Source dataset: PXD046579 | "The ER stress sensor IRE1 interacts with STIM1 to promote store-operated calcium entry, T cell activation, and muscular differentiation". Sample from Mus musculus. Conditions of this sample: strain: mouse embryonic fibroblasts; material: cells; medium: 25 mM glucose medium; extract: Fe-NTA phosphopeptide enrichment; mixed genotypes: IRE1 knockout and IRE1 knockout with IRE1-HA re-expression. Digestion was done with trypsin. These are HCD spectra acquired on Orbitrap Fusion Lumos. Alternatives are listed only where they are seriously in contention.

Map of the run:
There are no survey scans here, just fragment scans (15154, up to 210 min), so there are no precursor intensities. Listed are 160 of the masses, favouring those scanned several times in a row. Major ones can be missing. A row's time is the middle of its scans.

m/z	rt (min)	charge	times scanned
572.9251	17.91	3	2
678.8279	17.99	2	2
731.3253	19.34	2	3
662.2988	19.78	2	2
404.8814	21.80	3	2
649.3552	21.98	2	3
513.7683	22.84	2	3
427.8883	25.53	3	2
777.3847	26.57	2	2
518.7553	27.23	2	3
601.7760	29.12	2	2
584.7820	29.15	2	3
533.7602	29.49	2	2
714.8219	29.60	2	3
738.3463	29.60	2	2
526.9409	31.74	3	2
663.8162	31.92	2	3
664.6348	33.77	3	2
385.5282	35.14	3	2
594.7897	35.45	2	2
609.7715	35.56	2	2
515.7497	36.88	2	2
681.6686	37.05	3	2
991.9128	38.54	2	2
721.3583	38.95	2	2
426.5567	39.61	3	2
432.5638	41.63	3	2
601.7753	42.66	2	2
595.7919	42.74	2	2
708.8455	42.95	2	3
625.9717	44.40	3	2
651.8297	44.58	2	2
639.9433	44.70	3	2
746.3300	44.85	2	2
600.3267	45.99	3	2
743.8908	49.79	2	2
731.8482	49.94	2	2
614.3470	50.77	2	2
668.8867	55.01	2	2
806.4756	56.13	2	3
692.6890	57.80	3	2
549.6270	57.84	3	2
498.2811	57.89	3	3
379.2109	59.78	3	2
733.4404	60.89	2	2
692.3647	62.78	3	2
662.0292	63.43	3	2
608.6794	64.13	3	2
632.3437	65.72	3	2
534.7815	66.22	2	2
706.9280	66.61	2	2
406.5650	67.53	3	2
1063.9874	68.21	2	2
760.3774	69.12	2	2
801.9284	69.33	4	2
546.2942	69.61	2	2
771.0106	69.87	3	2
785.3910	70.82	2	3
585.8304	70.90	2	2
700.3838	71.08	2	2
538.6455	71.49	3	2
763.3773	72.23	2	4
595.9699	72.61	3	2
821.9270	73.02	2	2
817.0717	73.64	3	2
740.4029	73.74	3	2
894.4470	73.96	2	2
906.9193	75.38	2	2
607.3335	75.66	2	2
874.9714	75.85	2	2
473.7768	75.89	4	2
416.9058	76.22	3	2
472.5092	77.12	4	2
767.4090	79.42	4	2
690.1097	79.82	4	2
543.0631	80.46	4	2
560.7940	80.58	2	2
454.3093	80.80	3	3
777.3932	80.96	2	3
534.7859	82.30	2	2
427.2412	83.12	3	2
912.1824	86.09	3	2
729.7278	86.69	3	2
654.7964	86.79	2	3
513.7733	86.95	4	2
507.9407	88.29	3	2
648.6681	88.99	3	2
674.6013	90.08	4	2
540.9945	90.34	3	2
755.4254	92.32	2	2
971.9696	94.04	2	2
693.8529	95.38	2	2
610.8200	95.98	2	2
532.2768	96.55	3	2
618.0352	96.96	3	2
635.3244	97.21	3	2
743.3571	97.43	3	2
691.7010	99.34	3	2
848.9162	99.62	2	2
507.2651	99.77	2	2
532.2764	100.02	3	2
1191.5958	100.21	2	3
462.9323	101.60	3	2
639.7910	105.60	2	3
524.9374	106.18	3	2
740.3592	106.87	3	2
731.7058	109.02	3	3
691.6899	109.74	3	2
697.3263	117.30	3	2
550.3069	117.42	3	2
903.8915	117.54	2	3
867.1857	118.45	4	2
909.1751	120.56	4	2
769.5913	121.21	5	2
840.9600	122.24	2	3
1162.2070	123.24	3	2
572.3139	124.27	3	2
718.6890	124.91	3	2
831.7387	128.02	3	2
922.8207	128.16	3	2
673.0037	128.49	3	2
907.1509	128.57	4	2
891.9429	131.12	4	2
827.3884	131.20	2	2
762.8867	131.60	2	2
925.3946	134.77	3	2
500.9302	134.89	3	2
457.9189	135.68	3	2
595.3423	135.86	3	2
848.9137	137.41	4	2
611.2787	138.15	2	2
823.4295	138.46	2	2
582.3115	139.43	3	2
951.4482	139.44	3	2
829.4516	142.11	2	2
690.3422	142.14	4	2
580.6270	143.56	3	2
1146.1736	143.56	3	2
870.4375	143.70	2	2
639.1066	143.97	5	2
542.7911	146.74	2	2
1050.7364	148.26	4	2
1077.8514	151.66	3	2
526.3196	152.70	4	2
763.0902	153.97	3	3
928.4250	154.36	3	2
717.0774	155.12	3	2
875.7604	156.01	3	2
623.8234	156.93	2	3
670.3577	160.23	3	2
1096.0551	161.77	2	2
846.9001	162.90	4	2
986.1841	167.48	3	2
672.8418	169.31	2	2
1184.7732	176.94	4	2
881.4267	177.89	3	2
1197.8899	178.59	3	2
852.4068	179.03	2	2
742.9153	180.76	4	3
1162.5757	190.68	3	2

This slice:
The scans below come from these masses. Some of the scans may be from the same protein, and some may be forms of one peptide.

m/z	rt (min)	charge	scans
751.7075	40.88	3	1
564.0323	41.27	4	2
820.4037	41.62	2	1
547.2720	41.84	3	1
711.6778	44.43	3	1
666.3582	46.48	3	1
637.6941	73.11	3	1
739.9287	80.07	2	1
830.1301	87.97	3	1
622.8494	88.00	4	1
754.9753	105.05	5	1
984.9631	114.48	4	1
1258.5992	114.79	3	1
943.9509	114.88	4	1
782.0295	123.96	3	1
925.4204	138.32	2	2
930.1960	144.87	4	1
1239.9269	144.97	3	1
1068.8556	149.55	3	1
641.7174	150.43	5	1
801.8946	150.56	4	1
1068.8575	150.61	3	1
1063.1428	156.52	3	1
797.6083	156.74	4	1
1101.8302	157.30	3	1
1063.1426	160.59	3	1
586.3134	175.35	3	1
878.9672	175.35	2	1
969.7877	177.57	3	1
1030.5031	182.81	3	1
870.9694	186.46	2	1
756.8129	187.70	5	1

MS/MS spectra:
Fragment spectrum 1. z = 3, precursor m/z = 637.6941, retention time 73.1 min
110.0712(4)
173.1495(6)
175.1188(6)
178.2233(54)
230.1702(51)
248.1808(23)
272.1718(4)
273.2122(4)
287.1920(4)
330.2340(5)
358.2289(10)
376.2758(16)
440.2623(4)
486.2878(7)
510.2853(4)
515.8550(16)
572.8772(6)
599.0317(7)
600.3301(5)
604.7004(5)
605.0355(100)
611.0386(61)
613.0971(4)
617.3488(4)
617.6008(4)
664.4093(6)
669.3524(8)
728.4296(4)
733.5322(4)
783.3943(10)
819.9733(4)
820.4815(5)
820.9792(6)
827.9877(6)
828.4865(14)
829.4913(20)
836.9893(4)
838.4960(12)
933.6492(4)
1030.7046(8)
Possible peptides:
1. [TMT6plex]-QQNS[Phospho]NPSLK[TMT6plex]K[TMT6plex] (prob. 99%)
From: RNA-binding protein 34 (Rbm34, Q8C5L7)
Fragment annotation:
mz,ion
605.04,prec-H3PO4(3+)
230.17,whole tag
515.86,y5(2+)
376.28,y1
358.23,b1
783.39,b5-H3PO4
669.35,b4-H3PO4
1030.70,y5
486.29,b2
572.88,y6(2+)
664.41,y8-H3PO4(2+)
600.33,b3
330.23,a1
933.65,y4
733.53,y2

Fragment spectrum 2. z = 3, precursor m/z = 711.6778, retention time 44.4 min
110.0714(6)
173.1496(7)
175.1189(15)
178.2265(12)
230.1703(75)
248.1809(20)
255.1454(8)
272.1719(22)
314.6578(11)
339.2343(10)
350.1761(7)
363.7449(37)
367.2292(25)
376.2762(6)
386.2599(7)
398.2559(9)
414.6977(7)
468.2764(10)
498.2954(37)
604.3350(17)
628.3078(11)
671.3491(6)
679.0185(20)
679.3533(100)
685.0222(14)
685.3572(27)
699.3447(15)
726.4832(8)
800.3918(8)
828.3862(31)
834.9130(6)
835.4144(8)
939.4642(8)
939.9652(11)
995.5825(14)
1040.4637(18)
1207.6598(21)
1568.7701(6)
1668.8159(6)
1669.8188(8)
Possible peptides:
1. [TMT6plex]-HTC[Carbamidomethyl]AEPDAES[Phospho]PK[TMT6plex]PR (prob. 99%)
From: Type II inositol 1,4,5-trisphosphate 5-phosphatase (Inpp5b, Q8K337)
Fragment annotation:
mz,ion
230.17,whole tag
363.74,y4(2+)
498.30,y7-H3PO4(2+)
828.39,b5
367.23,b1
272.17,y2
1207.66,y9-H3PO4
679.02,prec-H3PO4(3+)
1040.46,b7
604.34,y9-H3PO4(2+)
175.12,y1
699.34,b4
995.58,y7-H3PO4
628.31,b3
314.66,b3(2+)
468.28,b2
339.23,a1
398.26,y5-H3PO4(2+)
255.15,y2-NH3
726.48,y4
1669.82,y13-H3PO4 M+1
800.39,a5
835.41,y13-H3PO4(2+) M+1
414.70,b5(2+)
350.18,b4(2+)
671.35,a4
110.07,immonium H
1668.82,y13-H3PO4
834.91,y13-H3PO4(2+)

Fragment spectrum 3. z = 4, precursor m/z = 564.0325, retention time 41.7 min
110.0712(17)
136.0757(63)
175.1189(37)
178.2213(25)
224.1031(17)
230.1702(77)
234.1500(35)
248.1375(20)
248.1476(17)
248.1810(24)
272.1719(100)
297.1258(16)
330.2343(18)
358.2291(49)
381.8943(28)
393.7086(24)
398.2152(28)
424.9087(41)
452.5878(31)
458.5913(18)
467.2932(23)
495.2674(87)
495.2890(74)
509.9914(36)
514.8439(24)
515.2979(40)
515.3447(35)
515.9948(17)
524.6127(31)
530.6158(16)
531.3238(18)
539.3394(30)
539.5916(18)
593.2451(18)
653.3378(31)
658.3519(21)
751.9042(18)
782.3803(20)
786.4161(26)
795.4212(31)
Possible peptides:
1. [TMT6plex]-QHYQK[TMT6plex]ETESAPGS[Phospho]PR (prob. 99%)
From: La-related protein 1 (Larp1, Q6ZQ58)
Fragment annotation:
mz,ion
272.17,y2
495.27,y5-H3PO4
230.17,whole tag
495.29,b2
136.08,immonium Y
358.23,b1
424.91,b6(3+)
175.12,y1
795.42,b9(2+)
653.34,y7-H3PO4
381.89,b5(3+)
398.22,y4-H3PO4
786.42,b4
393.71,b4(2+)
467.29,a2
658.35,b3
248.14,y5-H3PO4(2+)
782.38,y8-H3PO4
458.59,b7(3+)
330.23,a1
751.90,b8(2+)
593.25,y5
110.07,immonium H
248.15,b2(2+)
297.13,y5(2+)
530.62,b9(3+)

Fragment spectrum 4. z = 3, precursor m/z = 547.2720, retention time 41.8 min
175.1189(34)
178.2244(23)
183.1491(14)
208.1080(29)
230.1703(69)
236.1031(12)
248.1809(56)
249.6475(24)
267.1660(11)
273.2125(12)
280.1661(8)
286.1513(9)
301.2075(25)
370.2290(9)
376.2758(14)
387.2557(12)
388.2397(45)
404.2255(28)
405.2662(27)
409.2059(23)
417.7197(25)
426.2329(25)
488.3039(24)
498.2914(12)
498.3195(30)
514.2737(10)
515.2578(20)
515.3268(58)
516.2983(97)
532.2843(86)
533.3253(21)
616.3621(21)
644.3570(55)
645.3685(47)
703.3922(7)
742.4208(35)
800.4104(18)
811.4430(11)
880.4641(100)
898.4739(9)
Possible peptides:
1. [TMT6plex]-ASQQSS[Phospho]PIQTQR (prob. 80%)
2. [TMT6plex]-ASQQS[Phospho]SPIQTQR (prob. 15%)
From: CTD small phosphatase-like protein 2 (Ctdspl2, Q8BG15)
Fragment annotation for the first candidate:
mz,ion
516.30,b3
532.28,y4
230.17,whole tag
644.36,b4
645.37,y5
388.24,b2
742.42,y6
175.12,y1
404.23,y3
301.21,b1
488.30,a3
616.36,a4
515.26,y4-NH3
800.41,b6-H3PO4
273.21,a1
498.29,b3-H2O
811.44,y7-H3PO4
514.27,y4-H2O
898.47,y8-H3PO4
370.23,b2-H2O
286.15,y2-NH3

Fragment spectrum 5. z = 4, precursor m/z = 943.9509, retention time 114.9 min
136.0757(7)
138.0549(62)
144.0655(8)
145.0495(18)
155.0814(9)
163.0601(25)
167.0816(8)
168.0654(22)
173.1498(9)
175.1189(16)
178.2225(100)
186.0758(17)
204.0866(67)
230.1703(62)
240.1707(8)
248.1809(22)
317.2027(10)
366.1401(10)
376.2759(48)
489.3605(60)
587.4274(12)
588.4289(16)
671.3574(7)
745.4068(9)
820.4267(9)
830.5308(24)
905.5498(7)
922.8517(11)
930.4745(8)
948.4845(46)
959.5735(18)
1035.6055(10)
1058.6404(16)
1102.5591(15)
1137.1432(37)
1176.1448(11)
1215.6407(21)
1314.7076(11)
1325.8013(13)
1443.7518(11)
Possible peptides:
1. [TMT6plex]-AN[Glycan:HexNAc2Hex8]TTQPGIVEGGQVLK[TMT6plex] (prob. 90%)
From: Integrin alpha-V (Itgav, P43406)
Fragment annotation:
mz,ion
204.09,ox HexNAc
138.05,ox HexNAc fragment
230.17,whole tag
489.36,y2
376.28,y1
1137.14,Y1(2+)
830.53,y6
168.07,ox HexNAc-2H2O
959.57,y7
186.08,ox HexNAc-H2O
588.43,y3
1058.64,y8
1325.80,y11
366.14,ox HexHexNAc
1035.61,Y0(2+)
155.08,int(PG)
745.41,b5
144.07,ox HexNAc fragment

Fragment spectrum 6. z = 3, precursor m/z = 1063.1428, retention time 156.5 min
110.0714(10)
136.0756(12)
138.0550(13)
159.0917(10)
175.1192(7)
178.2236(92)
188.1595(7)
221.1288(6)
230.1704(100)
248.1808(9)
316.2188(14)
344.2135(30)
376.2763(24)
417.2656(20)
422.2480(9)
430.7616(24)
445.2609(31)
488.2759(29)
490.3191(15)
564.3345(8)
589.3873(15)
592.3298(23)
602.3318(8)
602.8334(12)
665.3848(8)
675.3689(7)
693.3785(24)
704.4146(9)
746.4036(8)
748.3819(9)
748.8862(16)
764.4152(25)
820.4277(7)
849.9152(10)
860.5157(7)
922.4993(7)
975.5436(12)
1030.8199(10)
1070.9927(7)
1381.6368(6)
Possible peptides:
1. [TMT6plex]-NTFTAWS[Phospho]EEDSDYEIDDRDVNK[TMT6plex] (prob. 65%)
2. [TMT6plex]-NTFTAWSEEDS[Phospho]DYEIDDRDVNK[TMT6plex] (prob. 30%)
From: La-related protein 1 (Larp1, Q6ZQ58)
Fragment annotation for the first candidate:
mz,ion
230.17,whole tag
445.26,b2
344.21,b1
488.28,y6(2+)
764.42,b5
693.38,b4
430.76,y5(2+)
376.28,y1
592.33,b3
417.27,a2
748.89,y10(2+) M+1
490.32,y2
589.39,y3
316.22,a1
136.08,immonium Y
975.54,y6
159.09,immonium W
748.38,y10(2+)
422.25,y5-NH3(2+)
704.41,y4
564.33,a3
665.38,a4
746.40,b5-H2O
602.33,y8(2+)
860.52,y5
675.37,b4-H2O

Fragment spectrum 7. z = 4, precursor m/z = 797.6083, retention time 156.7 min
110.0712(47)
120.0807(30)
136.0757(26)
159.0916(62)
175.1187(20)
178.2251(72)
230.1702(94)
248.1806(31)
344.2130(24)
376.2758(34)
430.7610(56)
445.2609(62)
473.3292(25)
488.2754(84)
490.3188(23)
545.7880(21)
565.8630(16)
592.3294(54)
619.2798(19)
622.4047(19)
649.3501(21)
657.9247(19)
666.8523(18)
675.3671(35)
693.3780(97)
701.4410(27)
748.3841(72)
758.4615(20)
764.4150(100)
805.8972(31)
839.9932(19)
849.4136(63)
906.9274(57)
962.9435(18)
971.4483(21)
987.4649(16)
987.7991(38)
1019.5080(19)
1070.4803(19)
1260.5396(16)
Possible peptides:
1. [TMT6plex]-NTFTAWS[Phospho]EEDSDYEIDDRDVNK[TMT6plex] (prob. 99%)
From: La-related protein 1 (Larp1, Q6ZQ58)
Fragment annotation:
mz,ion
764.42,b5
693.38,b4
230.17,whole tag
488.28,y6(2+)
748.38,y10(2+)
849.41,y12(2+)
159.09,immonium W
445.26,b2
906.93,y13(2+)
430.76,y5(2+)
592.33,b3
675.37,b4-H2O
376.28,y1
805.90,y11(2+)
120.08,immonium F
136.08,immonium Y
344.21,b1
490.32,y2
545.79,y7(2+)
971.45,y14(2+)
1070.48,y16-H3PO4(2+)
1019.51,b7-H3PO4
962.94,y14-NH3(2+)
666.85,y9(2+)

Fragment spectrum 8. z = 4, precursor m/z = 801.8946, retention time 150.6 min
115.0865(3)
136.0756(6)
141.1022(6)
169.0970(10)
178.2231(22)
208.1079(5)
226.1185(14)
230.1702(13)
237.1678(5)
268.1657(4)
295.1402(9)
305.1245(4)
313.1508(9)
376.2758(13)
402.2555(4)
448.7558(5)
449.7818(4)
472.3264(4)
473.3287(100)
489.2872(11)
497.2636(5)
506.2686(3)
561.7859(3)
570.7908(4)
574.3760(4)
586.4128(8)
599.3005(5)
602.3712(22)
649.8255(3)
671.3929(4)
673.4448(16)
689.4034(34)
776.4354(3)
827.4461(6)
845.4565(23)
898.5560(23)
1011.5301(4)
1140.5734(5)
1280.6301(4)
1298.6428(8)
Possible peptides:
1. [TMT6plex]-TASISSS[Phospho]PSEGTPAVGSYGC[Carbamidomethyl]TPQSLPK[TMT6plex] (prob. 65%)
2. [TMT6plex]-TASISSSPSEGT[Phospho]PAVGSYGC[Carbamidomethyl]TPQSLPK[TMT6plex] (prob. 10%)
3. [TMT6plex]-TASISSSPSEGTPAVGSYGC[Carbamidomethyl]T[Phospho]PQSLPK[TMT6plex] (prob. 5%)
From: La-related protein 1 (Larp1, Q6ZQ58), if the peptide is right
Fragment annotation for the first candidate:
mz,ion
473.33,y2
689.40,b5
898.56,y6
845.46,b7-H3PO4
602.37,b4
673.44,y4
226.12,int(PQ)
230.17,whole tag
376.28,y1
489.29,b3
169.10,int(PA)
295.14,int(PQS-H2O)
313.15,int(PQS)
586.41,y3
136.08,immonium Y
141.10,int(PA-CO)
237.17,y2(2+)
402.26,b2
449.78,y6(2+)
671.39,b5-H2O
574.38,a4
268.17,int(PAV)
776.44,b6

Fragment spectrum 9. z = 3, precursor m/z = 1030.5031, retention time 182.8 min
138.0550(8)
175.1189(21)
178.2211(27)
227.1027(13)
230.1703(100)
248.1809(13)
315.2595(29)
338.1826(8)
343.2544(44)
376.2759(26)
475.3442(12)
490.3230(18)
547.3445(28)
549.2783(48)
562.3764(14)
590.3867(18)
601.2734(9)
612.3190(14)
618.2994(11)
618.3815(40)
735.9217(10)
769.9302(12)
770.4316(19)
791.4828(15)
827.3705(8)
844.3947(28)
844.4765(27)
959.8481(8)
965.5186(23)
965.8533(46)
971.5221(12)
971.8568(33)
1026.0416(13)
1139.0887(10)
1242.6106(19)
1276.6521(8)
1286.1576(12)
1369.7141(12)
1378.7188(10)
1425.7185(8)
Possible peptides:
1. [TMT6plex]-LFGAPEPS[Phospho]TIARSLPTTVPES[Phospho]PNYR (prob. 45%)
2. [TMT6plex]-LFGAPEPSTIARS[Phospho]LPTTVPES[Phospho]PNYR (prob. 30%)
3. [TMT6plex]-LFGAPEPST[Phospho]IARSLPTTVPES[Phospho]PNYR (prob. 20%)
From: La-related protein 1 (Larp1, Q6ZQ58)
Fragment annotation for the first candidate:
mz,ion
230.17,whole tag
549.28,y4
343.25,b1
618.38,b4
315.26,a1
547.34,b3
844.39,y7-H3PO4
844.48,b6
175.12,y1
770.43,b13-H3PO4(2+) M+1
1242.61,y11-H3PO4
490.32,b2
590.39,a4
227.10,int(PE)
769.93,b13-H3PO4(2+)
618.30,y5-H3PO4
338.18,y2

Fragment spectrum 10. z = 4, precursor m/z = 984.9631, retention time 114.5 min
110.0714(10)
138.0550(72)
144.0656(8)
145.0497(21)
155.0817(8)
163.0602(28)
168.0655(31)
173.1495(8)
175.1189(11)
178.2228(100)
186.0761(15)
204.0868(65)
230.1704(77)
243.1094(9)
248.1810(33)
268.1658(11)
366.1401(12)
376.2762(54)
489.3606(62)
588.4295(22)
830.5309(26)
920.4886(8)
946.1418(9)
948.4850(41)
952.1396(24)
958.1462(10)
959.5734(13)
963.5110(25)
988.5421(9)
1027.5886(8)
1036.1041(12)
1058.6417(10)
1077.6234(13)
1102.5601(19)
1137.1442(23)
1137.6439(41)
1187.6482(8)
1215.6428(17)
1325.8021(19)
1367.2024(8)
Possible peptides: no peptide assigned

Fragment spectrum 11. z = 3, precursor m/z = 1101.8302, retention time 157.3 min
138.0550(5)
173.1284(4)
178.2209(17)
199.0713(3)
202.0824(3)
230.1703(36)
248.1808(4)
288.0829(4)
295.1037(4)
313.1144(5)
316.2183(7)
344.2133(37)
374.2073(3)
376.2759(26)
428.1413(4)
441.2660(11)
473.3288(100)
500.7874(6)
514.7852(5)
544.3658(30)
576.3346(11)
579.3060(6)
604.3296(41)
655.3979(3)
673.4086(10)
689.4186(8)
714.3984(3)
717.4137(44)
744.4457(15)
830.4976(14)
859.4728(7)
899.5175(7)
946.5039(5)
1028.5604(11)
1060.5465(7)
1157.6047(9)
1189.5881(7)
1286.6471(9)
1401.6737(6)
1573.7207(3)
Possible peptides:
1. [TMT6plex]-NPYLLS[Phospho]EEEDGDGDASIENSDAEAPK[TMT6plex] (prob. 99%)
From: Ribosome quality control complex subunit NEMF (Nemf, Q8CCP0)
Fragment annotation:
mz,ion
473.33,y2
717.41,b4
604.33,b3
344.21,b1
230.17,whole tag
544.37,y3
376.28,y1
744.45,y5
830.50,b5
576.33,a3
441.27,b2
1028.56,b7-H3PO4
673.41,y4
1157.60,b8-H3PO4
1286.65,b9-H3PO4
689.42,a4
899.52,b6-H3PO4
1060.55,y8
316.22,a1
859.47,y6
1189.59,y9
1401.67,b10-H3PO4
946.50,y7
288.08,int(DGD)
655.40,y4-H2O
202.08,int(NS)
1573.72,b12-H3PO4
374.21,int(PYL)

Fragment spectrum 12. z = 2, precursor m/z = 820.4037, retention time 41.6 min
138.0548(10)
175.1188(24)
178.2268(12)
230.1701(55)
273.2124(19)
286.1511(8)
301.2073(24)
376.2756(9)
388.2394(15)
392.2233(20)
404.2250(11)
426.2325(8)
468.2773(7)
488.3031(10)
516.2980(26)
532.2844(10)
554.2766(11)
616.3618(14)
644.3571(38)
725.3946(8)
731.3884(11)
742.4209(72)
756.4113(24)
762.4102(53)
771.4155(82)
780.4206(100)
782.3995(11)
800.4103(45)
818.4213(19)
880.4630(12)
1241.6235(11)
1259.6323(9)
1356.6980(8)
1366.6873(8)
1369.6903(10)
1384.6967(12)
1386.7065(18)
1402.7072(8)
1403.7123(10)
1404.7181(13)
Possible peptides:
1. [TMT6plex]-ASQQSS[Phospho]PIQTQR (prob. 99%)
From: CTD small phosphatase-like protein 2 (Ctdspl2, Q8BG15)
Fragment annotation:
mz,ion
771.42,prec-H3PO4(2+)
742.42,y6
230.17,whole tag
800.41,b6-H3PO4
644.36,b4
516.30,b3
301.21,b1
175.12,y1
273.21,a1
388.24,b2
616.36,a4
404.23,y3
731.39,b5
1241.62,y11-H3PO4
532.28,y4
488.30,a3
725.39,y6-NH3
286.15,y2-NH3

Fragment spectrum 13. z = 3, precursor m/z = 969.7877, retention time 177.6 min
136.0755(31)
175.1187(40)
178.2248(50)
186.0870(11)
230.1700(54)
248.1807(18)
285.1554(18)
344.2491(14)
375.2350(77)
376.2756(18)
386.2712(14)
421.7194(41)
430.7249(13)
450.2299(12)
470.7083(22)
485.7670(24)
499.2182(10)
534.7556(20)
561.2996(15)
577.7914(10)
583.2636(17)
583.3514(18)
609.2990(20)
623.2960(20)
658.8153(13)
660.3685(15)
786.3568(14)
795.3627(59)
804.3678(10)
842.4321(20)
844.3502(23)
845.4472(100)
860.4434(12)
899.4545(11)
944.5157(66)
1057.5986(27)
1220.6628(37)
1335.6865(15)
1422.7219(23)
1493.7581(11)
Possible peptides:
1. [TMT6plex]-RQS[Phospho]SGDGVSC[Carbamidomethyl]AASDYLVGQVADSLR (prob. 70%)
2. [TMT6plex]-RQSS[Phospho]GDGVSC[Carbamidomethyl]AASDYLVGQVADSLR (prob. 30%)
From: RNA-binding protein 34 (Rbm34, Q8C5L7)
Fragment annotation for the first candidate:
mz,ion
845.45,y8
375.24,y3
944.52,y9
795.36,b14-H3PO4(2+)
230.17,whole tag
421.72,b6-H3PO4(2+)
175.12,y1
1220.66,y11
136.08,immonium Y
1057.60,y10
844.35,b14(2+)
1422.72,y13
470.71,b6(2+)
842.43,b6-H3PO4
623.30,b10-H3PO4(2+)
583.35,b3-H3PO4
285.16,int(VGQ)
583.26,b9-H2O(2+)
561.30,y5
660.37,y6
1335.69,y12
386.27,b1
658.82,b11-H3PO4(2+)
450.23,b7-H3PO4(2+)
186.09,int(GQ)
1493.76,y14
899.45,b7-H3PO4
499.22,b7(2+)

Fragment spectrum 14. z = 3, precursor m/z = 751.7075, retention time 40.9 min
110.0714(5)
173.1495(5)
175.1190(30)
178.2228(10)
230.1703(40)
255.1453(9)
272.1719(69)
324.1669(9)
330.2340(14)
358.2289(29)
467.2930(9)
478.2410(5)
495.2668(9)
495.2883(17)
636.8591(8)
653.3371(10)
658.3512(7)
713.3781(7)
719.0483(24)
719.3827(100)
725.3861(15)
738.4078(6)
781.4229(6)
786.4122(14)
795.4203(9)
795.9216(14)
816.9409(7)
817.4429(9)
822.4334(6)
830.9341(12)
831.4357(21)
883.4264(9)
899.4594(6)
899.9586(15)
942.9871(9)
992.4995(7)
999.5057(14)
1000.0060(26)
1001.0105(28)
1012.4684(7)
The same neutral mass as scan 3, in a different charge state. The peaks in common include scan 3's b1, b2, b3, b4, b9(2+), y1 and y2.
Possible peptides:
1. [TMT6plex]-QHYQK[TMT6plex]ETESAPGS[Phospho]PR (prob. 99%)
From: La-related protein 1 (Larp1, Q6ZQ58)
Fragment annotation:
mz,ion
272.17,y2
230.17,whole tag
175.12,y1
358.23,b1
719.05,prec-H3PO4(3+)
831.44,b10(2+) M+1
495.29,b2
330.23,a1
795.92,b9(2+) M+1
786.41,b4
830.93,b10(2+)
653.34,y7-H3PO4
495.27,y5-H3PO4
467.29,a2
255.15,y2-NH3
795.42,b9(2+)
883.43,y9-H3PO4
636.86,b6(2+)
658.35,b3
1012.47,y10-H3PO4
899.46,b12-NH3(2+)
822.43,b10-NH3(2+)
110.07,immonium H

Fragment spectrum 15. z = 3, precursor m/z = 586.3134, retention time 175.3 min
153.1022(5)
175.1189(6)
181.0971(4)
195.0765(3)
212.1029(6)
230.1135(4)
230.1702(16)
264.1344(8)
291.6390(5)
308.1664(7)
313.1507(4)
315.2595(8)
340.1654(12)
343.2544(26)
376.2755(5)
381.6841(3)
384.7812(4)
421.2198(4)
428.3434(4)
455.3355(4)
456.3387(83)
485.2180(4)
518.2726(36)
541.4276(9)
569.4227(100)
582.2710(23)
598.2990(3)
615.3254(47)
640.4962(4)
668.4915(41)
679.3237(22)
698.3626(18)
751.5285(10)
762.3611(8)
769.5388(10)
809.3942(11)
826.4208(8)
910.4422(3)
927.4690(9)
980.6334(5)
Possible peptides:
1. [TMT6plex]-ILIVTQT[Phospho]PPYM[Oxidation]R (prob. 99%)
From: La-related protein 1 (Larp1, Q6ZQ58)
Fragment annotation:
mz,ion
569.42,b3
456.34,b2
615.33,y5-CH4SO
668.49,b4
518.27,y4-CH4SO
343.25,b1
582.27,y4
679.32,y5
230.17,whole tag
340.17,y5(2+)
769.54,b5
751.53,b5-H2O
541.43,a3
762.36,y6-H3PO4
315.26,a1
308.17,y5-CH4SO(2+)
212.10,int(TQ-H2O)
175.12,y1
980.63,b7-H3PO4
291.64,y4(2+)
640.50,a4
428.34,a2
421.22,y3-CH4SO
485.22,y3
230.11,int(TQ)
381.68,y6-H3PO4(2+)

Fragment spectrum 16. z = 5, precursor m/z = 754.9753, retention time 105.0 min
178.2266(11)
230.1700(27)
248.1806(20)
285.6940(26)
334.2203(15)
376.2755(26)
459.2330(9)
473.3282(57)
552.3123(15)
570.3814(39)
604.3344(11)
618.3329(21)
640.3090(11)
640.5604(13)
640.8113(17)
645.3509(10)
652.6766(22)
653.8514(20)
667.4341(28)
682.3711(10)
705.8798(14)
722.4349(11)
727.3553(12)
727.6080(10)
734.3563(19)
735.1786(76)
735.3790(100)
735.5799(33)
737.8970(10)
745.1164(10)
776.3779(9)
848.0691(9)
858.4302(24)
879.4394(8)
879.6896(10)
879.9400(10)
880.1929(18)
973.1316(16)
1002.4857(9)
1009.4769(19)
Possible peptides:
1. [TMT6plex]-ESPRPPAAAEAPAGS[Phospho]DGEDGGRRDFVEAPPPK[TMT6plex] selected as M+2 (prob. 90%)
From: La-related protein 1 (Larp1, Q6ZQ58)
Fragment annotation:
mz,ion
473.33,y2
570.38,y3
667.43,y4
230.17,whole tag
376.28,y1
285.69,y3(2+)
858.43,b16-H3PO4(2+)
652.68,y16(3+)
618.33,b10(2+)
653.85,b11(2+)
334.22,y4(2+)
552.31,y13(3+)
737.90,b13(2+)
682.37,b4-NH3

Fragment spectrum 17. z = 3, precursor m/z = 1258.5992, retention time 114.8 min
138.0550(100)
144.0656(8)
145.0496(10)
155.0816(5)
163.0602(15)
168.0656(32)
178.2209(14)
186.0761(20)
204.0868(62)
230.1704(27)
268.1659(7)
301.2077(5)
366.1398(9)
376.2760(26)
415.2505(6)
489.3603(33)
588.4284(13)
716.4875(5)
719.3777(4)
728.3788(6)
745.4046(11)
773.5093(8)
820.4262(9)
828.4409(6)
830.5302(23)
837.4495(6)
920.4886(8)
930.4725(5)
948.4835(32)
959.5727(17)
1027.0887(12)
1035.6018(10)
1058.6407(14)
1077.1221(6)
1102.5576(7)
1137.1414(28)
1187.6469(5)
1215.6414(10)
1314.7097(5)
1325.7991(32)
Possible peptides:
1. [TMT6plex]-AN[Glycan:HexNAc2Hex8]TTQPGIVEGGQVLK[TMT6plex] selected as M+1 (prob. 90%)
From: Integrin alpha-V (Itgav, P43406)
Fragment annotation:
mz,ion
138.06,ox HexNAc fragment
204.09,ox HexNAc
489.36,y2
1325.80,y11
168.07,ox HexNAc-2H2O
1137.14,Y1(2+)
230.17,whole tag
376.28,y1
830.53,y6
186.08,ox HexNAc-H2O
959.57,y7
1058.64,y8
588.43,y3
745.40,b5
1035.60,Y0(2+)
366.14,ox HexHexNAc
144.07,ox HexNAc fragment
773.51,y5
268.17,int(PGI)
415.25,b2
728.38,b5-NH3
155.08,int(PG)
716.49,y4
301.21,b1

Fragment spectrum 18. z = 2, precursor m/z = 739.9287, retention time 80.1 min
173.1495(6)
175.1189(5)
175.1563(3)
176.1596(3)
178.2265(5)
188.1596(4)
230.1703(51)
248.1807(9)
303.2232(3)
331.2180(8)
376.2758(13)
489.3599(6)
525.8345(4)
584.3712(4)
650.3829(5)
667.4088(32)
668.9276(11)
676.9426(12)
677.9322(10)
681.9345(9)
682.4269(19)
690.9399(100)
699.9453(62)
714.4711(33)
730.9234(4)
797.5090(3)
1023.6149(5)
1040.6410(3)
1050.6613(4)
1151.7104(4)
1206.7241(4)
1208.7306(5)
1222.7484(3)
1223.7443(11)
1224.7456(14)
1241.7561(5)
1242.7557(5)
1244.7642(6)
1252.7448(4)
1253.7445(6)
Possible peptides:
1. [TMT6plex]-TPRT[Phospho]PQLK[TMT6plex] (prob. 99%)
From: La-related protein 1 (Larp1, Q6ZQ58)
Fragment annotation:
mz,ion
690.94,prec-H3PO4(2+)
230.17,whole tag
714.47,y4
667.41,b4-H3PO4
376.28,y1
331.22,b1
489.36,y2
525.83,y7-H3PO4(2+)
1050.66,y7-H3PO4
584.37,b3
730.92,prec-H2O(2+)
797.51,y5-H3PO4
303.22,a1

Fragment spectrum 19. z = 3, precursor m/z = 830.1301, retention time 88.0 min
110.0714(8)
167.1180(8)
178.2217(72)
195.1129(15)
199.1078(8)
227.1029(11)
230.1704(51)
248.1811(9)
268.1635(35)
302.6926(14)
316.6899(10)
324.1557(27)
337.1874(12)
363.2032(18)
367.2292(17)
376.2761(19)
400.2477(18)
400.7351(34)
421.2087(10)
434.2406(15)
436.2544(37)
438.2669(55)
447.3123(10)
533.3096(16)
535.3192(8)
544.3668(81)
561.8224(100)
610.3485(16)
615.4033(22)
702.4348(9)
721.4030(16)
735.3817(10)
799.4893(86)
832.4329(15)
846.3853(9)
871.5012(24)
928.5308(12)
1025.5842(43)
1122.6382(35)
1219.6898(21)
Possible peptides:
1. [TMT6plex]-HAPPPAAVNGQPPPEPSAPAK[TMT6plex] (prob. 99%)
From: La-related protein 1 (Larp1, Q6ZQ58)
Fragment annotation:
mz,ion
561.82,y9(2+)
799.49,y6
544.37,y3
438.27,b2
230.17,whole tag
1025.58,y8
436.25,b7(2+)
268.16,b3(2+)
1122.64,y9
400.74,b6(2+)
324.16,int(PPE)
871.50,b7
615.40,y4
1219.69,y10
376.28,y1
400.25,y6(2+)
363.20,int(APPP)
367.23,b1
533.31,int(PPPAAV)
610.35,y10(2+)
434.24,int(PPPAA)
195.11,int(PP)
337.19,int(PPAA)
928.53,y7
227.10,int(PE)
447.31,y2
421.21,int(PPPE)
316.69,b4(2+)
702.43,y5
535.32,b3
167.12,int(PP-CO)
110.07,immonium H
199.11,int(PE-CO)

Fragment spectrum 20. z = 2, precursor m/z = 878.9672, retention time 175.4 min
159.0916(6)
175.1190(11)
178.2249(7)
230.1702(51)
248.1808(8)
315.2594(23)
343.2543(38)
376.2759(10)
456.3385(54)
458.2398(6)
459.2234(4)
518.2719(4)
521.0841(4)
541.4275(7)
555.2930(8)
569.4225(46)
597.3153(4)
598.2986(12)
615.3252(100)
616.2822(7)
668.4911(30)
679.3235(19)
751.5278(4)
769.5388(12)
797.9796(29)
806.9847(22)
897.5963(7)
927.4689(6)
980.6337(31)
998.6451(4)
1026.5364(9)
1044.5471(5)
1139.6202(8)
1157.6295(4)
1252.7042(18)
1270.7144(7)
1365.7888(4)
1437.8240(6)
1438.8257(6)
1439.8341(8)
Same neutral mass as scan 15, at another charge and at about the same time. Recurring here: that scan's b1, b2, b3, b4, b5, y1 and y5.
Possible peptides:
1. [TMT6plex]-ILIVTQT[Phospho]PPYM[Oxidation]R (prob. 98%)
From: La-related protein 1 (Larp1, Q6ZQ58)
Fragment annotation:
mz,ion
615.33,y5-CH4SO
456.34,b2
230.17,whole tag
569.42,b3
343.25,b1
980.63,b7-H3PO4
668.49,b4
315.26,a1
679.32,y5
769.54,b5
175.12,y1
897.60,b6
541.43,a3
751.53,b5-H2O
518.27,y4-CH4SO

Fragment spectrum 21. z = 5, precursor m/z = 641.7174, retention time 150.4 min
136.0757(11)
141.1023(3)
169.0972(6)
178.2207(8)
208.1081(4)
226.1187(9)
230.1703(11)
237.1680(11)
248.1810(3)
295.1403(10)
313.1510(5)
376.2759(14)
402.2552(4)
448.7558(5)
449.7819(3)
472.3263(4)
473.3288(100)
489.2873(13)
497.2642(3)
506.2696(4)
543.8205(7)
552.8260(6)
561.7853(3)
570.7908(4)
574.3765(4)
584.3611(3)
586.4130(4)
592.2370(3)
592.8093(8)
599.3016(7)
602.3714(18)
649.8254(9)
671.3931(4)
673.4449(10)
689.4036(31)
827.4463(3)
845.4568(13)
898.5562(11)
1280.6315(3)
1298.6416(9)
Possible peptides:
1. [TMT6plex]-TASISSS[Phospho]PSEGTPAVGSYGC[Carbamidomethyl]TPQSLPK[TMT6plex] (prob. 40%)
2. [TMT6plex]-TASISS[Phospho]SPSEGTPAVGSYGC[Carbamidomethyl]TPQSLPK[TMT6plex] (prob. 20%)
3. [TMT6plex]-TASISSSPSEGT[Phospho]PAVGSYGC[Carbamidomethyl]TPQSLPK[TMT6plex] (prob. 10%)
4. [TMT6plex]-TASISSSPSEGTPAVGSYGC[Carbamidomethyl]T[Phospho]PQSLPK[TMT6plex] (prob. 5%)
From: La-related protein 1 (Larp1, Q6ZQ58), if the peptide is right
Fragment annotation for the first candidate:
mz,ion
473.33,y2
689.40,b5
602.37,b4
376.28,y1
489.29,b3
845.46,b7-H3PO4
237.17,y2(2+)
230.17,whole tag
136.08,immonium Y
898.56,y6
673.44,y4
295.14,int(PQS-H2O)
226.12,int(PQ)
169.10,int(PA)
313.15,int(PQS)
671.39,b5-H2O
586.41,y3
574.38,a4
402.26,b2
141.10,int(PA-CO)
449.78,y6(2+)
584.36,b4-H2O

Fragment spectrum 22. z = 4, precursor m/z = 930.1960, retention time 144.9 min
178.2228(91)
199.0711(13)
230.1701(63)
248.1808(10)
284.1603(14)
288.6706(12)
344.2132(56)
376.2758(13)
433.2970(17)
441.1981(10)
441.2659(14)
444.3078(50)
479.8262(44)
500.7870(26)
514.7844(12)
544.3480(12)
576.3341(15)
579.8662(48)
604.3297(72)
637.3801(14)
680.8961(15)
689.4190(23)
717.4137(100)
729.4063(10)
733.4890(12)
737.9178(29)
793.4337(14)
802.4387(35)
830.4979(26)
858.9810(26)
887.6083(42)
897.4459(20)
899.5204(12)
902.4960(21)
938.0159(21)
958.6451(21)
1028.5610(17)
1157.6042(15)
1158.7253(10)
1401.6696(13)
Against scan 11, the neutral mass is about 414.29 Da heavier. The peaks in common include scan 11's b1, b2, b3, b4, b5 and y1. Moved by the same mass: that scan's y2 to 887.61 (y4 here), y3 to 958.65 (y5 here), y5 to 1158.73 (y7 here).
Possible peptides:
1. [TMT6plex]-NPYLLS[Phospho]EEEDGDGDASIENSDAEAPK[TMT6plex]GK[TMT6plex] (prob. 99%)
From: Ribosome quality control complex subunit NEMF (Nemf, Q8CCP0)
Fragment annotation:
mz,ion
717.41,b4
604.33,b3
230.17,whole tag
344.21,b1
444.31,y4(2+)
579.87,y7(2+)
479.83,y5(2+)
887.61,y4
802.44,y11(2+)
737.92,y10(2+)
858.98,y12(2+)
830.50,b5
689.42,a4
938.02,y14(2+)
902.50,y13(2+)
958.65,y5
1028.56,b7-H3PO4
433.30,y2
576.33,a3
1157.60,b8-H3PO4
680.90,y9(2+)
793.43,y11-H2O(2+)
441.27,b2
637.38,y8(2+)
1401.67,b10-H3PO4
376.28,y1
899.52,b6-H3PO4
544.35,y6(2+)
729.41,y10-NH3(2+)
1158.73,y7

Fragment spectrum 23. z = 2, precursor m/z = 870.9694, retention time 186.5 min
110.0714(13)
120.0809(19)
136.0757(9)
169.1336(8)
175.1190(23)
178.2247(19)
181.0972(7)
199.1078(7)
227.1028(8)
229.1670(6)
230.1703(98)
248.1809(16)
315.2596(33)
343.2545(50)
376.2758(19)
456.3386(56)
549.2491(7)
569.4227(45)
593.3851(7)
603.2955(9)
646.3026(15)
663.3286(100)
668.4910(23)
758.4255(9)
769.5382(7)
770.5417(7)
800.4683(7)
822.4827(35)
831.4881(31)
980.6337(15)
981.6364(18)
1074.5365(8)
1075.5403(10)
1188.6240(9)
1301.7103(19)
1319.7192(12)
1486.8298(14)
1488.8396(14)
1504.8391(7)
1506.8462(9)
Compared with scan 15, this peptide measures about 15.99 Da lighter. The peaks in common include scan 15's b1, b2, b3, b4, b5 and y1. Shifted by that mass: that scan's y5 to 663.33.
Possible peptides:
1. [TMT6plex]-ILIVTQT[Phospho]PPYMR (prob. 98%)
From: La-related protein 1 (Larp1, Q6ZQ58)
Fragment annotation:
mz,ion
663.33,y5
230.17,whole tag
456.34,b2
343.25,b1
569.42,b3
315.26,a1
175.12,y1
668.49,b4
981.64,b7-H3PO4 M+1
980.63,b7-H3PO4
646.30,y5-NH3
1075.54,y9-H3PO4 M+1
136.08,immonium Y
1074.54,y9-H3PO4
549.25,y4-NH3
769.54,b5

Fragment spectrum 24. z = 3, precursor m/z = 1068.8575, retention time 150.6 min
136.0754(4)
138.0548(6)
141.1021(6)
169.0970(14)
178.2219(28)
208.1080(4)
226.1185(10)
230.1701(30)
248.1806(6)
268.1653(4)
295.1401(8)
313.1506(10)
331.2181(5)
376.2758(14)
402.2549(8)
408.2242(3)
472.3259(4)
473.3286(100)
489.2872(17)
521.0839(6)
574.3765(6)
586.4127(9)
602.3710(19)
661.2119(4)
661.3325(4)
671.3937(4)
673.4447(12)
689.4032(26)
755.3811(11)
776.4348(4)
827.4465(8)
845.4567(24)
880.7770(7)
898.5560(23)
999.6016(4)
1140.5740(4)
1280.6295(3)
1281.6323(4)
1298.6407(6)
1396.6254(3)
Possible peptides:
1. [TMT6plex]-TASISSS[Phospho]PSEGTPAVGSYGC[Carbamidomethyl]TPQSLPK[TMT6plex] (prob. 85%)
2. [TMT6plex]-TASISSSPSEGT[Phospho]PAVGSYGC[Carbamidomethyl]TPQSLPK[TMT6plex] (prob. 5%)
3. [TMT6plex]-TASISSSPS[Phospho]EGTPAVGSYGC[Carbamidomethyl]TPQSLPK[TMT6plex] (prob. 5%)
From: La-related protein 1 (Larp1, Q6ZQ58)
Fragment annotation for the first candidate:
mz,ion
473.33,y2
230.17,whole tag
689.40,b5
845.46,b7-H3PO4
898.56,y6
602.37,b4
489.29,b3
376.28,y1
169.10,int(PA)
673.44,y4
226.12,int(PQ)
313.15,int(PQS)
586.41,y3
402.25,b2
295.14,int(PQS-H2O)
574.38,a4
141.10,int(PA-CO)
331.22,b1
268.17,int(PAV)
776.43,b6
671.39,b5-H2O
136.08,immonium Y
999.60,y7
1396.63,b12-H2O

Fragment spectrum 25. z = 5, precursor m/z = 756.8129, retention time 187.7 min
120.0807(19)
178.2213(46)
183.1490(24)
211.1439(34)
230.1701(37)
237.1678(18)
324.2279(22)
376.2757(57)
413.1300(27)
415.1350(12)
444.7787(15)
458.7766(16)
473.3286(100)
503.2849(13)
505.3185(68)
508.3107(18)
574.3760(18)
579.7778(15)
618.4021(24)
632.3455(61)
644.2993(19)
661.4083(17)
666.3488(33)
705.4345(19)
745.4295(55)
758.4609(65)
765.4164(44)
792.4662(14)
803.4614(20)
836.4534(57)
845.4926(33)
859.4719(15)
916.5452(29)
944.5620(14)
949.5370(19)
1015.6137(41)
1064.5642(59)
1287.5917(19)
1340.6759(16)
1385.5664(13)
Possible peptides:
1. [TMT6plex]-SVSEINS[Phospho]DDELPGK[TMT6plex]GYALVPIIVSPSTPK[TMT6plex] (prob. 90%)
From: TATA element modulatory factor (Tmf1, B9EKI3)
Fragment annotation:
mz,ion
473.33,y2
758.46,y5
632.35,b4
376.28,y1
745.43,b5
230.17,whole tag
845.49,y6
324.23,int(PII)
803.46,int(PGK[TMT6plex]GYA)
1287.59,b10-H3PO4
574.38,y3
237.17,y2(2+)
661.41,y4
859.47,b6
944.56,y7
1385.57,b10
Probable co-eluting peptide: [TMT6plex]-LC[Carbamidomethyl]YVALDFEQEM[Oxidation]ATAASSSSLEK[TMT6plex], 4+, precursor 756.88. Ions: b2 503.28, y2 505.32, y3 618.40, b3 666.35, y4 705.43, b4 765.42, y5 792.47, b5 836.45, b6 949.54, b7 1064.56, b9 1340.68

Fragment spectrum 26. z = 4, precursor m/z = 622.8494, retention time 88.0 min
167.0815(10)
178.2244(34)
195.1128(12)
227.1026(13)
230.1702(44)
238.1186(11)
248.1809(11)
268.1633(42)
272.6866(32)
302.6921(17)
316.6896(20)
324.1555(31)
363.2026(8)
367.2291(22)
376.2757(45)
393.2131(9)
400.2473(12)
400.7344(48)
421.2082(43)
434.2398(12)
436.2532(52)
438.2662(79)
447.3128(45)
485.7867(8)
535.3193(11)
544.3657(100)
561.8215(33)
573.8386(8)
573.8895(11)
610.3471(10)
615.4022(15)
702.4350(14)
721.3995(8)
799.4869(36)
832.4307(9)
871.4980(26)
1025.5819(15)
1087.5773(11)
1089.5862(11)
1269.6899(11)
Same neutral mass as scan 19, in a different charge state and at about the same time. The peaks in common include that scan's y3, y4, y5, y6, y6(2+), y8, y9(2+) and y10(2+).
Possible peptides:
1. [TMT6plex]-HAPPPAAVNGQPPPEPSAPAK[TMT6plex] (prob. 99%)
From: La-related protein 1 (Larp1, Q6ZQ58)
Fragment annotation:
mz,ion
544.37,y3
438.27,b2
436.25,b7(2+)
400.73,b6(2+)
447.31,y2
376.28,y1
230.17,whole tag
421.21,int(PPPE)
268.16,b3(2+)
799.49,y6
561.82,y9(2+)
272.69,y3(2+)
324.16,int(PPE)
871.50,b7
367.23,b1
316.69,b4(2+)
615.40,y4
1025.58,y8
702.44,y5
227.10,int(PE)
195.11,int(PP)
400.25,y6(2+)
434.24,int(PPPAA)
535.32,b3
1269.69,b11
610.35,y10(2+)
363.20,int(APPP)
485.79,b8(2+)

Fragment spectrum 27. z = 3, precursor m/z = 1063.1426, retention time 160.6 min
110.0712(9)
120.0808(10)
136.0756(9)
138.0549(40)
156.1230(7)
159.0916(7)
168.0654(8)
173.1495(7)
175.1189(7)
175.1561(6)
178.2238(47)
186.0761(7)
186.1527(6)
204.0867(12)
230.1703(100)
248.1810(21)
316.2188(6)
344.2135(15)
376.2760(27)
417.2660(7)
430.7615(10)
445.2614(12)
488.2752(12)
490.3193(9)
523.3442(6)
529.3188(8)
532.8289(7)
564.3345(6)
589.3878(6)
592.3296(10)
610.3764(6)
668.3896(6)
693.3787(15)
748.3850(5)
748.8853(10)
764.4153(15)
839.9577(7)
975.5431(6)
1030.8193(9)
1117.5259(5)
The same neutral mass as scan 7, at another charge, but 4 min later. Recurring here: scan 7's b3, b4, b5, y1, y2, y5(2+), y6(2+) and y10(2+).
Possible peptides:
1. [TMT6plex]-NTFTAWS[Phospho]EEDSDYEIDDRDVNK[TMT6plex] (prob. 60%)
2. [TMT6plex]-NTFTAWSEEDS[Phospho]DYEIDDRDVNK[TMT6plex] (prob. 30%)
3. [TMT6plex]-NTFTAWSEEDSDY[Phospho]EIDDRDVNK[TMT6plex] (prob. 5%)
From: La-related protein 1 (Larp1, Q6ZQ58)
Fragment annotation for the first candidate:
mz,ion
230.17,whole tag
376.28,y1
764.42,b5
693.38,b4
344.21,b1
445.26,b2
488.28,y6(2+)
120.08,immonium F
430.76,y5(2+)
592.33,b3
748.89,y10(2+) M+1
136.08,immonium Y
490.32,y2
417.27,a2
159.09,immonium W
975.54,y6
316.22,a1
589.39,y3
564.33,a3
748.39,y10(2+)

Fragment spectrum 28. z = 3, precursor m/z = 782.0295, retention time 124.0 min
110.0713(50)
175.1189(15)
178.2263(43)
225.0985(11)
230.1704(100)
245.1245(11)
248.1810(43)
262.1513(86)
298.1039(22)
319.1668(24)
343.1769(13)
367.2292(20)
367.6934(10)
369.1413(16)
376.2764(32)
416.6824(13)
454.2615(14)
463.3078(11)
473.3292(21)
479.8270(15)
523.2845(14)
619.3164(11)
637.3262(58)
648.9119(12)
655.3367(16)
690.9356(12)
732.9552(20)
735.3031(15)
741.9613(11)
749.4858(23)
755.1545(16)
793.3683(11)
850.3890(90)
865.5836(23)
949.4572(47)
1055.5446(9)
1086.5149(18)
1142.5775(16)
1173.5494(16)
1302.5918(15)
Possible peptides:
1. [TMT6plex]-HSS[Phospho]NPPLESHVGWVMDSR (prob. 95%)
2. [TMT6plex]-HS[Phospho]SNPPLESHVGWVMDSR (prob. 5%)
From: La-related protein 1 (Larp1, Q6ZQ58)
Fragment annotation for the first candidate:
mz,ion
230.17,whole tag
850.39,y7
262.15,y2
637.33,b4-H3PO4
110.07,immonium H
949.46,y8
319.17,b4-H3PO4(2+)
367.23,b1
1086.51,y9
1173.55,y10
175.12,y1
1302.59,y11
735.30,b4
454.26,b2
523.28,b3-H3PO4
416.68,b5(2+)
343.18,int(VGW)
225.10,int(SH)
793.37,y6
245.12,y2-NH3
367.69,b5-H3PO4(2+)

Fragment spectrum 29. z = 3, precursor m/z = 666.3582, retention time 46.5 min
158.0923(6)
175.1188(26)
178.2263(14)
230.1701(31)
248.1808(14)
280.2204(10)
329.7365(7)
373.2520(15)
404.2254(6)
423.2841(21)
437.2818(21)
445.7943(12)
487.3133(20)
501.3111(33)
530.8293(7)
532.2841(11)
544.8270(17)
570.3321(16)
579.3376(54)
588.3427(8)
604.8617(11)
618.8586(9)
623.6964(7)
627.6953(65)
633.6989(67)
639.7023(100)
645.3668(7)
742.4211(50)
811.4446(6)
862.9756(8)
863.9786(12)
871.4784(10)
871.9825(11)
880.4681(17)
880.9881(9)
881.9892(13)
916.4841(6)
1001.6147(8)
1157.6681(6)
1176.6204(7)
Compared with scan 12, the neutral mass is about 357.26 Da heavier. Recurring here: scan 12's y1, y3, y4 and y6. Moved by the same mass: scan 12's b4 to 1001.61 (b5 here).
Possible peptides:
1. [TMT6plex]-K[TMT6plex]ASQQSS[Phospho]PIQTQR (prob. 99%)
From: CTD small phosphatase-like protein 2 (Ctdspl2, Q8BG15)
Fragment annotation:
mz,ion
633.70,prec-H3PO4(3+)
579.34,b7-H3PO4(2+)
742.42,y6
501.31,b5(2+)
230.17,whole tag
175.12,y1
437.28,b4(2+)
544.83,b6(2+)
373.25,b3(2+)
532.28,y4
1001.61,b5
645.37,y5
329.74,b2(2+)
811.44,y7-H3PO4
404.23,y3
158.09,y1-NH3
1157.67,b7-H3PO4

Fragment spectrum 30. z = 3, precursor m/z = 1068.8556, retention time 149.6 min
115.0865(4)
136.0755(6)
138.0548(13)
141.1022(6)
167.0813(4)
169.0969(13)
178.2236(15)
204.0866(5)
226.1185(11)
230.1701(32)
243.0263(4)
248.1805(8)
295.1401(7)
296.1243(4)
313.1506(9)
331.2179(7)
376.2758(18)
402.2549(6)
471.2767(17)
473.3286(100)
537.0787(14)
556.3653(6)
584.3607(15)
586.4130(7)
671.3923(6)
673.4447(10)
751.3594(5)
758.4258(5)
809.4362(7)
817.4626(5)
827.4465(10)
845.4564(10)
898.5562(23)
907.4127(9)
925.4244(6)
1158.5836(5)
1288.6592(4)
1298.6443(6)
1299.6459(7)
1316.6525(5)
The same precursor as scan 24. A modification may sit on another residue here, which would move the fragments between the two sites. Shared peaks include scan 24's b1, b2, y1, y2, y3, y4 and y6.
Possible peptides:
1. [TMT6plex]-TAS[Phospho]ISSSPSEGTPAVGSYGC[Carbamidomethyl]TPQSLPK[TMT6plex] (prob. 98%)
From: La-related protein 1 (Larp1, Q6ZQ58)
Fragment annotation:
mz,ion
473.33,y2
230.17,whole tag
898.56,y6
376.28,y1
471.28,b3-H3PO4
584.36,b4-H3PO4
169.10,int(PA)
226.12,int(PQ)
845.46,b7-H3PO4
673.44,y4
313.15,int(PQS)
295.14,int(PQS-H2O)
331.22,b1
586.41,y3
136.08,immonium Y
925.42,b7-H2O
141.10,int(PA-CO)
402.25,b2
671.39,b5-H3PO4
1158.58,b10-H3PO4
758.43,b6-H3PO4
751.36,b5-H2O
1316.65,b12-H3PO4

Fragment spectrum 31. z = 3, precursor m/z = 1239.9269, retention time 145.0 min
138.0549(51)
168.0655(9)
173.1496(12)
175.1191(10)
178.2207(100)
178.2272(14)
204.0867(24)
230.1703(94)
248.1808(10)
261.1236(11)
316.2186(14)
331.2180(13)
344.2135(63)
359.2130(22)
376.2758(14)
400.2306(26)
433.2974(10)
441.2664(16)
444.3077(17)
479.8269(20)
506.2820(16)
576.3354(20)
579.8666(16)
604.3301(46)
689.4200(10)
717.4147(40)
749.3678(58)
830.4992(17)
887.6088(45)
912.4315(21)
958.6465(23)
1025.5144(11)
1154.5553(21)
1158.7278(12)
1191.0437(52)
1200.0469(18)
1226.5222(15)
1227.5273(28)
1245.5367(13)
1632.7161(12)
The same neutral mass as scan 22, in a different charge state and at about the same time. Recurring here: that scan's y1, y2, y4, y4(2+), y5, y5(2+), y7 and y7(2+).
Possible peptides:
1. [TMT6plex]-NPYLLS[Phospho]EEEDGDGDASIENSDAEAPK[TMT6plex]GK[TMT6plex] (prob. 80%)
From: Ribosome quality control complex subunit NEMF (Nemf, Q8CCP0), if the peptide is right
Fragment annotation:
mz,ion
230.17,whole tag
344.21,b1
604.33,b3
887.61,y4
717.41,b4
958.65,y5
576.34,a3
479.83,y5(2+)
830.50,b5
444.31,y4(2+)
579.87,y7(2+)
441.27,b2
376.28,y1
316.22,a1
1158.73,y7
433.30,y2
689.42,a4

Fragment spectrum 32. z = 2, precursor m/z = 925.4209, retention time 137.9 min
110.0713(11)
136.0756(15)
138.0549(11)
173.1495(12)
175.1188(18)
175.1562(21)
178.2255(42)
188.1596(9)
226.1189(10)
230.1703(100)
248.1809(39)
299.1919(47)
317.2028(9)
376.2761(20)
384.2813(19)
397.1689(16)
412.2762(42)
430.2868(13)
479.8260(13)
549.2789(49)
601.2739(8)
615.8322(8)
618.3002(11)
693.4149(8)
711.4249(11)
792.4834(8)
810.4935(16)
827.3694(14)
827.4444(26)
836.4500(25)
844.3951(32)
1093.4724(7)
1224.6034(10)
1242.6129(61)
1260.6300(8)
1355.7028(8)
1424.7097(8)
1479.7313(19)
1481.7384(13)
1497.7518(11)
Possible peptides:
1. [TMT6plex]-S[Phospho]LPTTVPES[Phospho]PNYR (prob. 99%)
From: La-related protein 1 (Larp1, Q6ZQ58)
Fragment annotation:
mz,ion
230.17,whole tag
1242.61,y11-H3PO4
549.28,y4
412.28,b2-H3PO4
844.40,y7-H3PO4
175.12,y1
397.17,b1
810.49,b6-H3PO4
136.08,immonium Y
711.42,b5-H3PO4
618.30,y5-H3PO4
1355.70,y12-H3PO4

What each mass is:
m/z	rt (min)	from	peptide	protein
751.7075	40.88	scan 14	[TMT6plex]-QHYQK[TMT6plex]ETESAPGS[Phospho]PR	Larp1
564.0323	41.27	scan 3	[TMT6plex]-QHYQK[TMT6plex]ETESAPGS[Phospho]PR	Larp1
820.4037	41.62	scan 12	[TMT6plex]-ASQQSS[Phospho]PIQTQR	Ctdspl2
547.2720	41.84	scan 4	[TMT6plex]-ASQQSS[Phospho]PIQTQR (site uncertain)	Ctdspl2
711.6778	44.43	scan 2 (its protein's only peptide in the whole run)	[TMT6plex]-HTC[Carbamidomethyl]AEPDAES[Phospho]PK[TMT6plex]PR	Inpp5b (rests on one peptide)
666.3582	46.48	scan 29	[TMT6plex]-K[TMT6plex]ASQQSS[Phospho]PIQTQR	Ctdspl2
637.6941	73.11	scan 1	[TMT6plex]-QQNS[Phospho]NPSLK[TMT6plex]K[TMT6plex]	Rbm34
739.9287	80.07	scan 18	[TMT6plex]-TPRT[Phospho]PQLK[TMT6plex]	Larp1
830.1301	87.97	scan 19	[TMT6plex]-HAPPPAAVNGQPPPEPSAPAK[TMT6plex]	Larp1
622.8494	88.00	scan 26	[TMT6plex]-HAPPPAAVNGQPPPEPSAPAK[TMT6plex]	Larp1
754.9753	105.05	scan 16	[TMT6plex]-ESPRPPAAAEAPAGS[Phospho]DGEDGGRRDFVEAPPPK[TMT6plex] selected as M+2	Larp1
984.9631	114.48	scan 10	unlabelled	-
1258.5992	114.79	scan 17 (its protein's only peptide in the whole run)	[TMT6plex]-AN[Glycan:HexNAc2Hex8]TTQPGIVEGGQVLK[TMT6plex] selected as M+1	Itgav (rests on one peptide)
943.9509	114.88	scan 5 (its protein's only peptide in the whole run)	[TMT6plex]-AN[Glycan:HexNAc2Hex8]TTQPGIVEGGQVLK[TMT6plex]	Itgav (rests on one peptide)
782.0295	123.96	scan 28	[TMT6plex]-HSS[Phospho]NPPLESHVGWVMDSR (site uncertain)	Larp1
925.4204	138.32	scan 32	[TMT6plex]-S[Phospho]LPTTVPES[Phospho]PNYR	Larp1
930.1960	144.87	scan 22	[TMT6plex]-NPYLLS[Phospho]EEEDGDGDASIENSDAEAPK[TMT6plex]GK[TMT6plex]	Nemf
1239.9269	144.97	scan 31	[TMT6plex]-NPYLLS[Phospho]EEEDGDGDASIENSDAEAPK[TMT6plex]GK[TMT6plex] (uncertain)	Nemf, if the peptide is right
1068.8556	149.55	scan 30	[TMT6plex]-TAS[Phospho]ISSSPSEGTPAVGSYGC[Carbamidomethyl]TPQSLPK[TMT6plex]	Larp1
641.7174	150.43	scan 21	[TMT6plex]-TASISSS[Phospho]PSEGTPAVGSYGC[Carbamidomethyl]TPQSLPK[TMT6plex] (only a guess)	Larp1, if the peptide is right
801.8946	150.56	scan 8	[TMT6plex]-TASISSS[Phospho]PSEGTPAVGSYGC[Carbamidomethyl]TPQSLPK[TMT6plex] (uncertain)	Larp1, if the peptide is right
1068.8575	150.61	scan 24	[TMT6plex]-TASISSS[Phospho]PSEGTPAVGSYGC[Carbamidomethyl]TPQSLPK[TMT6plex] (site uncertain)	Larp1
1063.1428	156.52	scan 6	[TMT6plex]-NTFTAWS[Phospho]EEDSDYEIDDRDVNK[TMT6plex] (site uncertain)	Larp1
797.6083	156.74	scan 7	[TMT6plex]-NTFTAWS[Phospho]EEDSDYEIDDRDVNK[TMT6plex]	Larp1
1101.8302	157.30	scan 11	[TMT6plex]-NPYLLS[Phospho]EEEDGDGDASIENSDAEAPK[TMT6plex]	Nemf
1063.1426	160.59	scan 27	[TMT6plex]-NTFTAWS[Phospho]EEDSDYEIDDRDVNK[TMT6plex] (site uncertain)	Larp1
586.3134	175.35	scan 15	[TMT6plex]-ILIVTQT[Phospho]PPYM[Oxidation]R	Larp1
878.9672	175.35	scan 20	[TMT6plex]-ILIVTQT[Phospho]PPYM[Oxidation]R	Larp1
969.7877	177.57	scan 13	[TMT6plex]-RQS[Phospho]SGDGVSC[Carbamidomethyl]AASDYLVGQVADSLR (site uncertain)	Rbm34
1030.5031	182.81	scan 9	[TMT6plex]-LFGAPEPS[Phospho]TIARSLPTTVPES[Phospho]PNYR (site uncertain)	Larp1
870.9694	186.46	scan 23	[TMT6plex]-ILIVTQT[Phospho]PPYMR	Larp1
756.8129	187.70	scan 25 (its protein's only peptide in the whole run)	[TMT6plex]-SVSEINS[Phospho]DDELPGK[TMT6plex]GYALVPIIVSPSTPK[TMT6plex]	Tmf1 (rests on one peptide)

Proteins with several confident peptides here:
- Scans 1 and 13: 2 peptides of RNA-binding protein 34 (Rbm34, Q8C5L7). These scans cover residues 17-41 and 374-383 of its 442 residues.
- Scans 3, 6, 7, 9, 14, 15, 16, 18, 19, 20, 23, 24, 26, 27, 28, 30 and 32: 10 peptides of La-related protein 1 (Larp1, Q6ZQ58). These scans cover residues 67-98, 105-125, 486-500, 598-631, 731-755, 762-769, 799-816 and 822-848 of its 1072 residues. Scans 8 and 21 may belong here too.
- Scans 4, 12 and 29: 2 peptides of CTD small phosphatase-like protein 2 (Ctdspl2, Q8BG15). These scans cover residues 7-19 of its 465 residues.
- Scans 11 and 22: 2 peptides of Ribosome quality control complex subunit NEMF (Nemf, Q8CCP0). These scans cover residues 412-439 of its 1064 residues. Scan 31 may belong here too.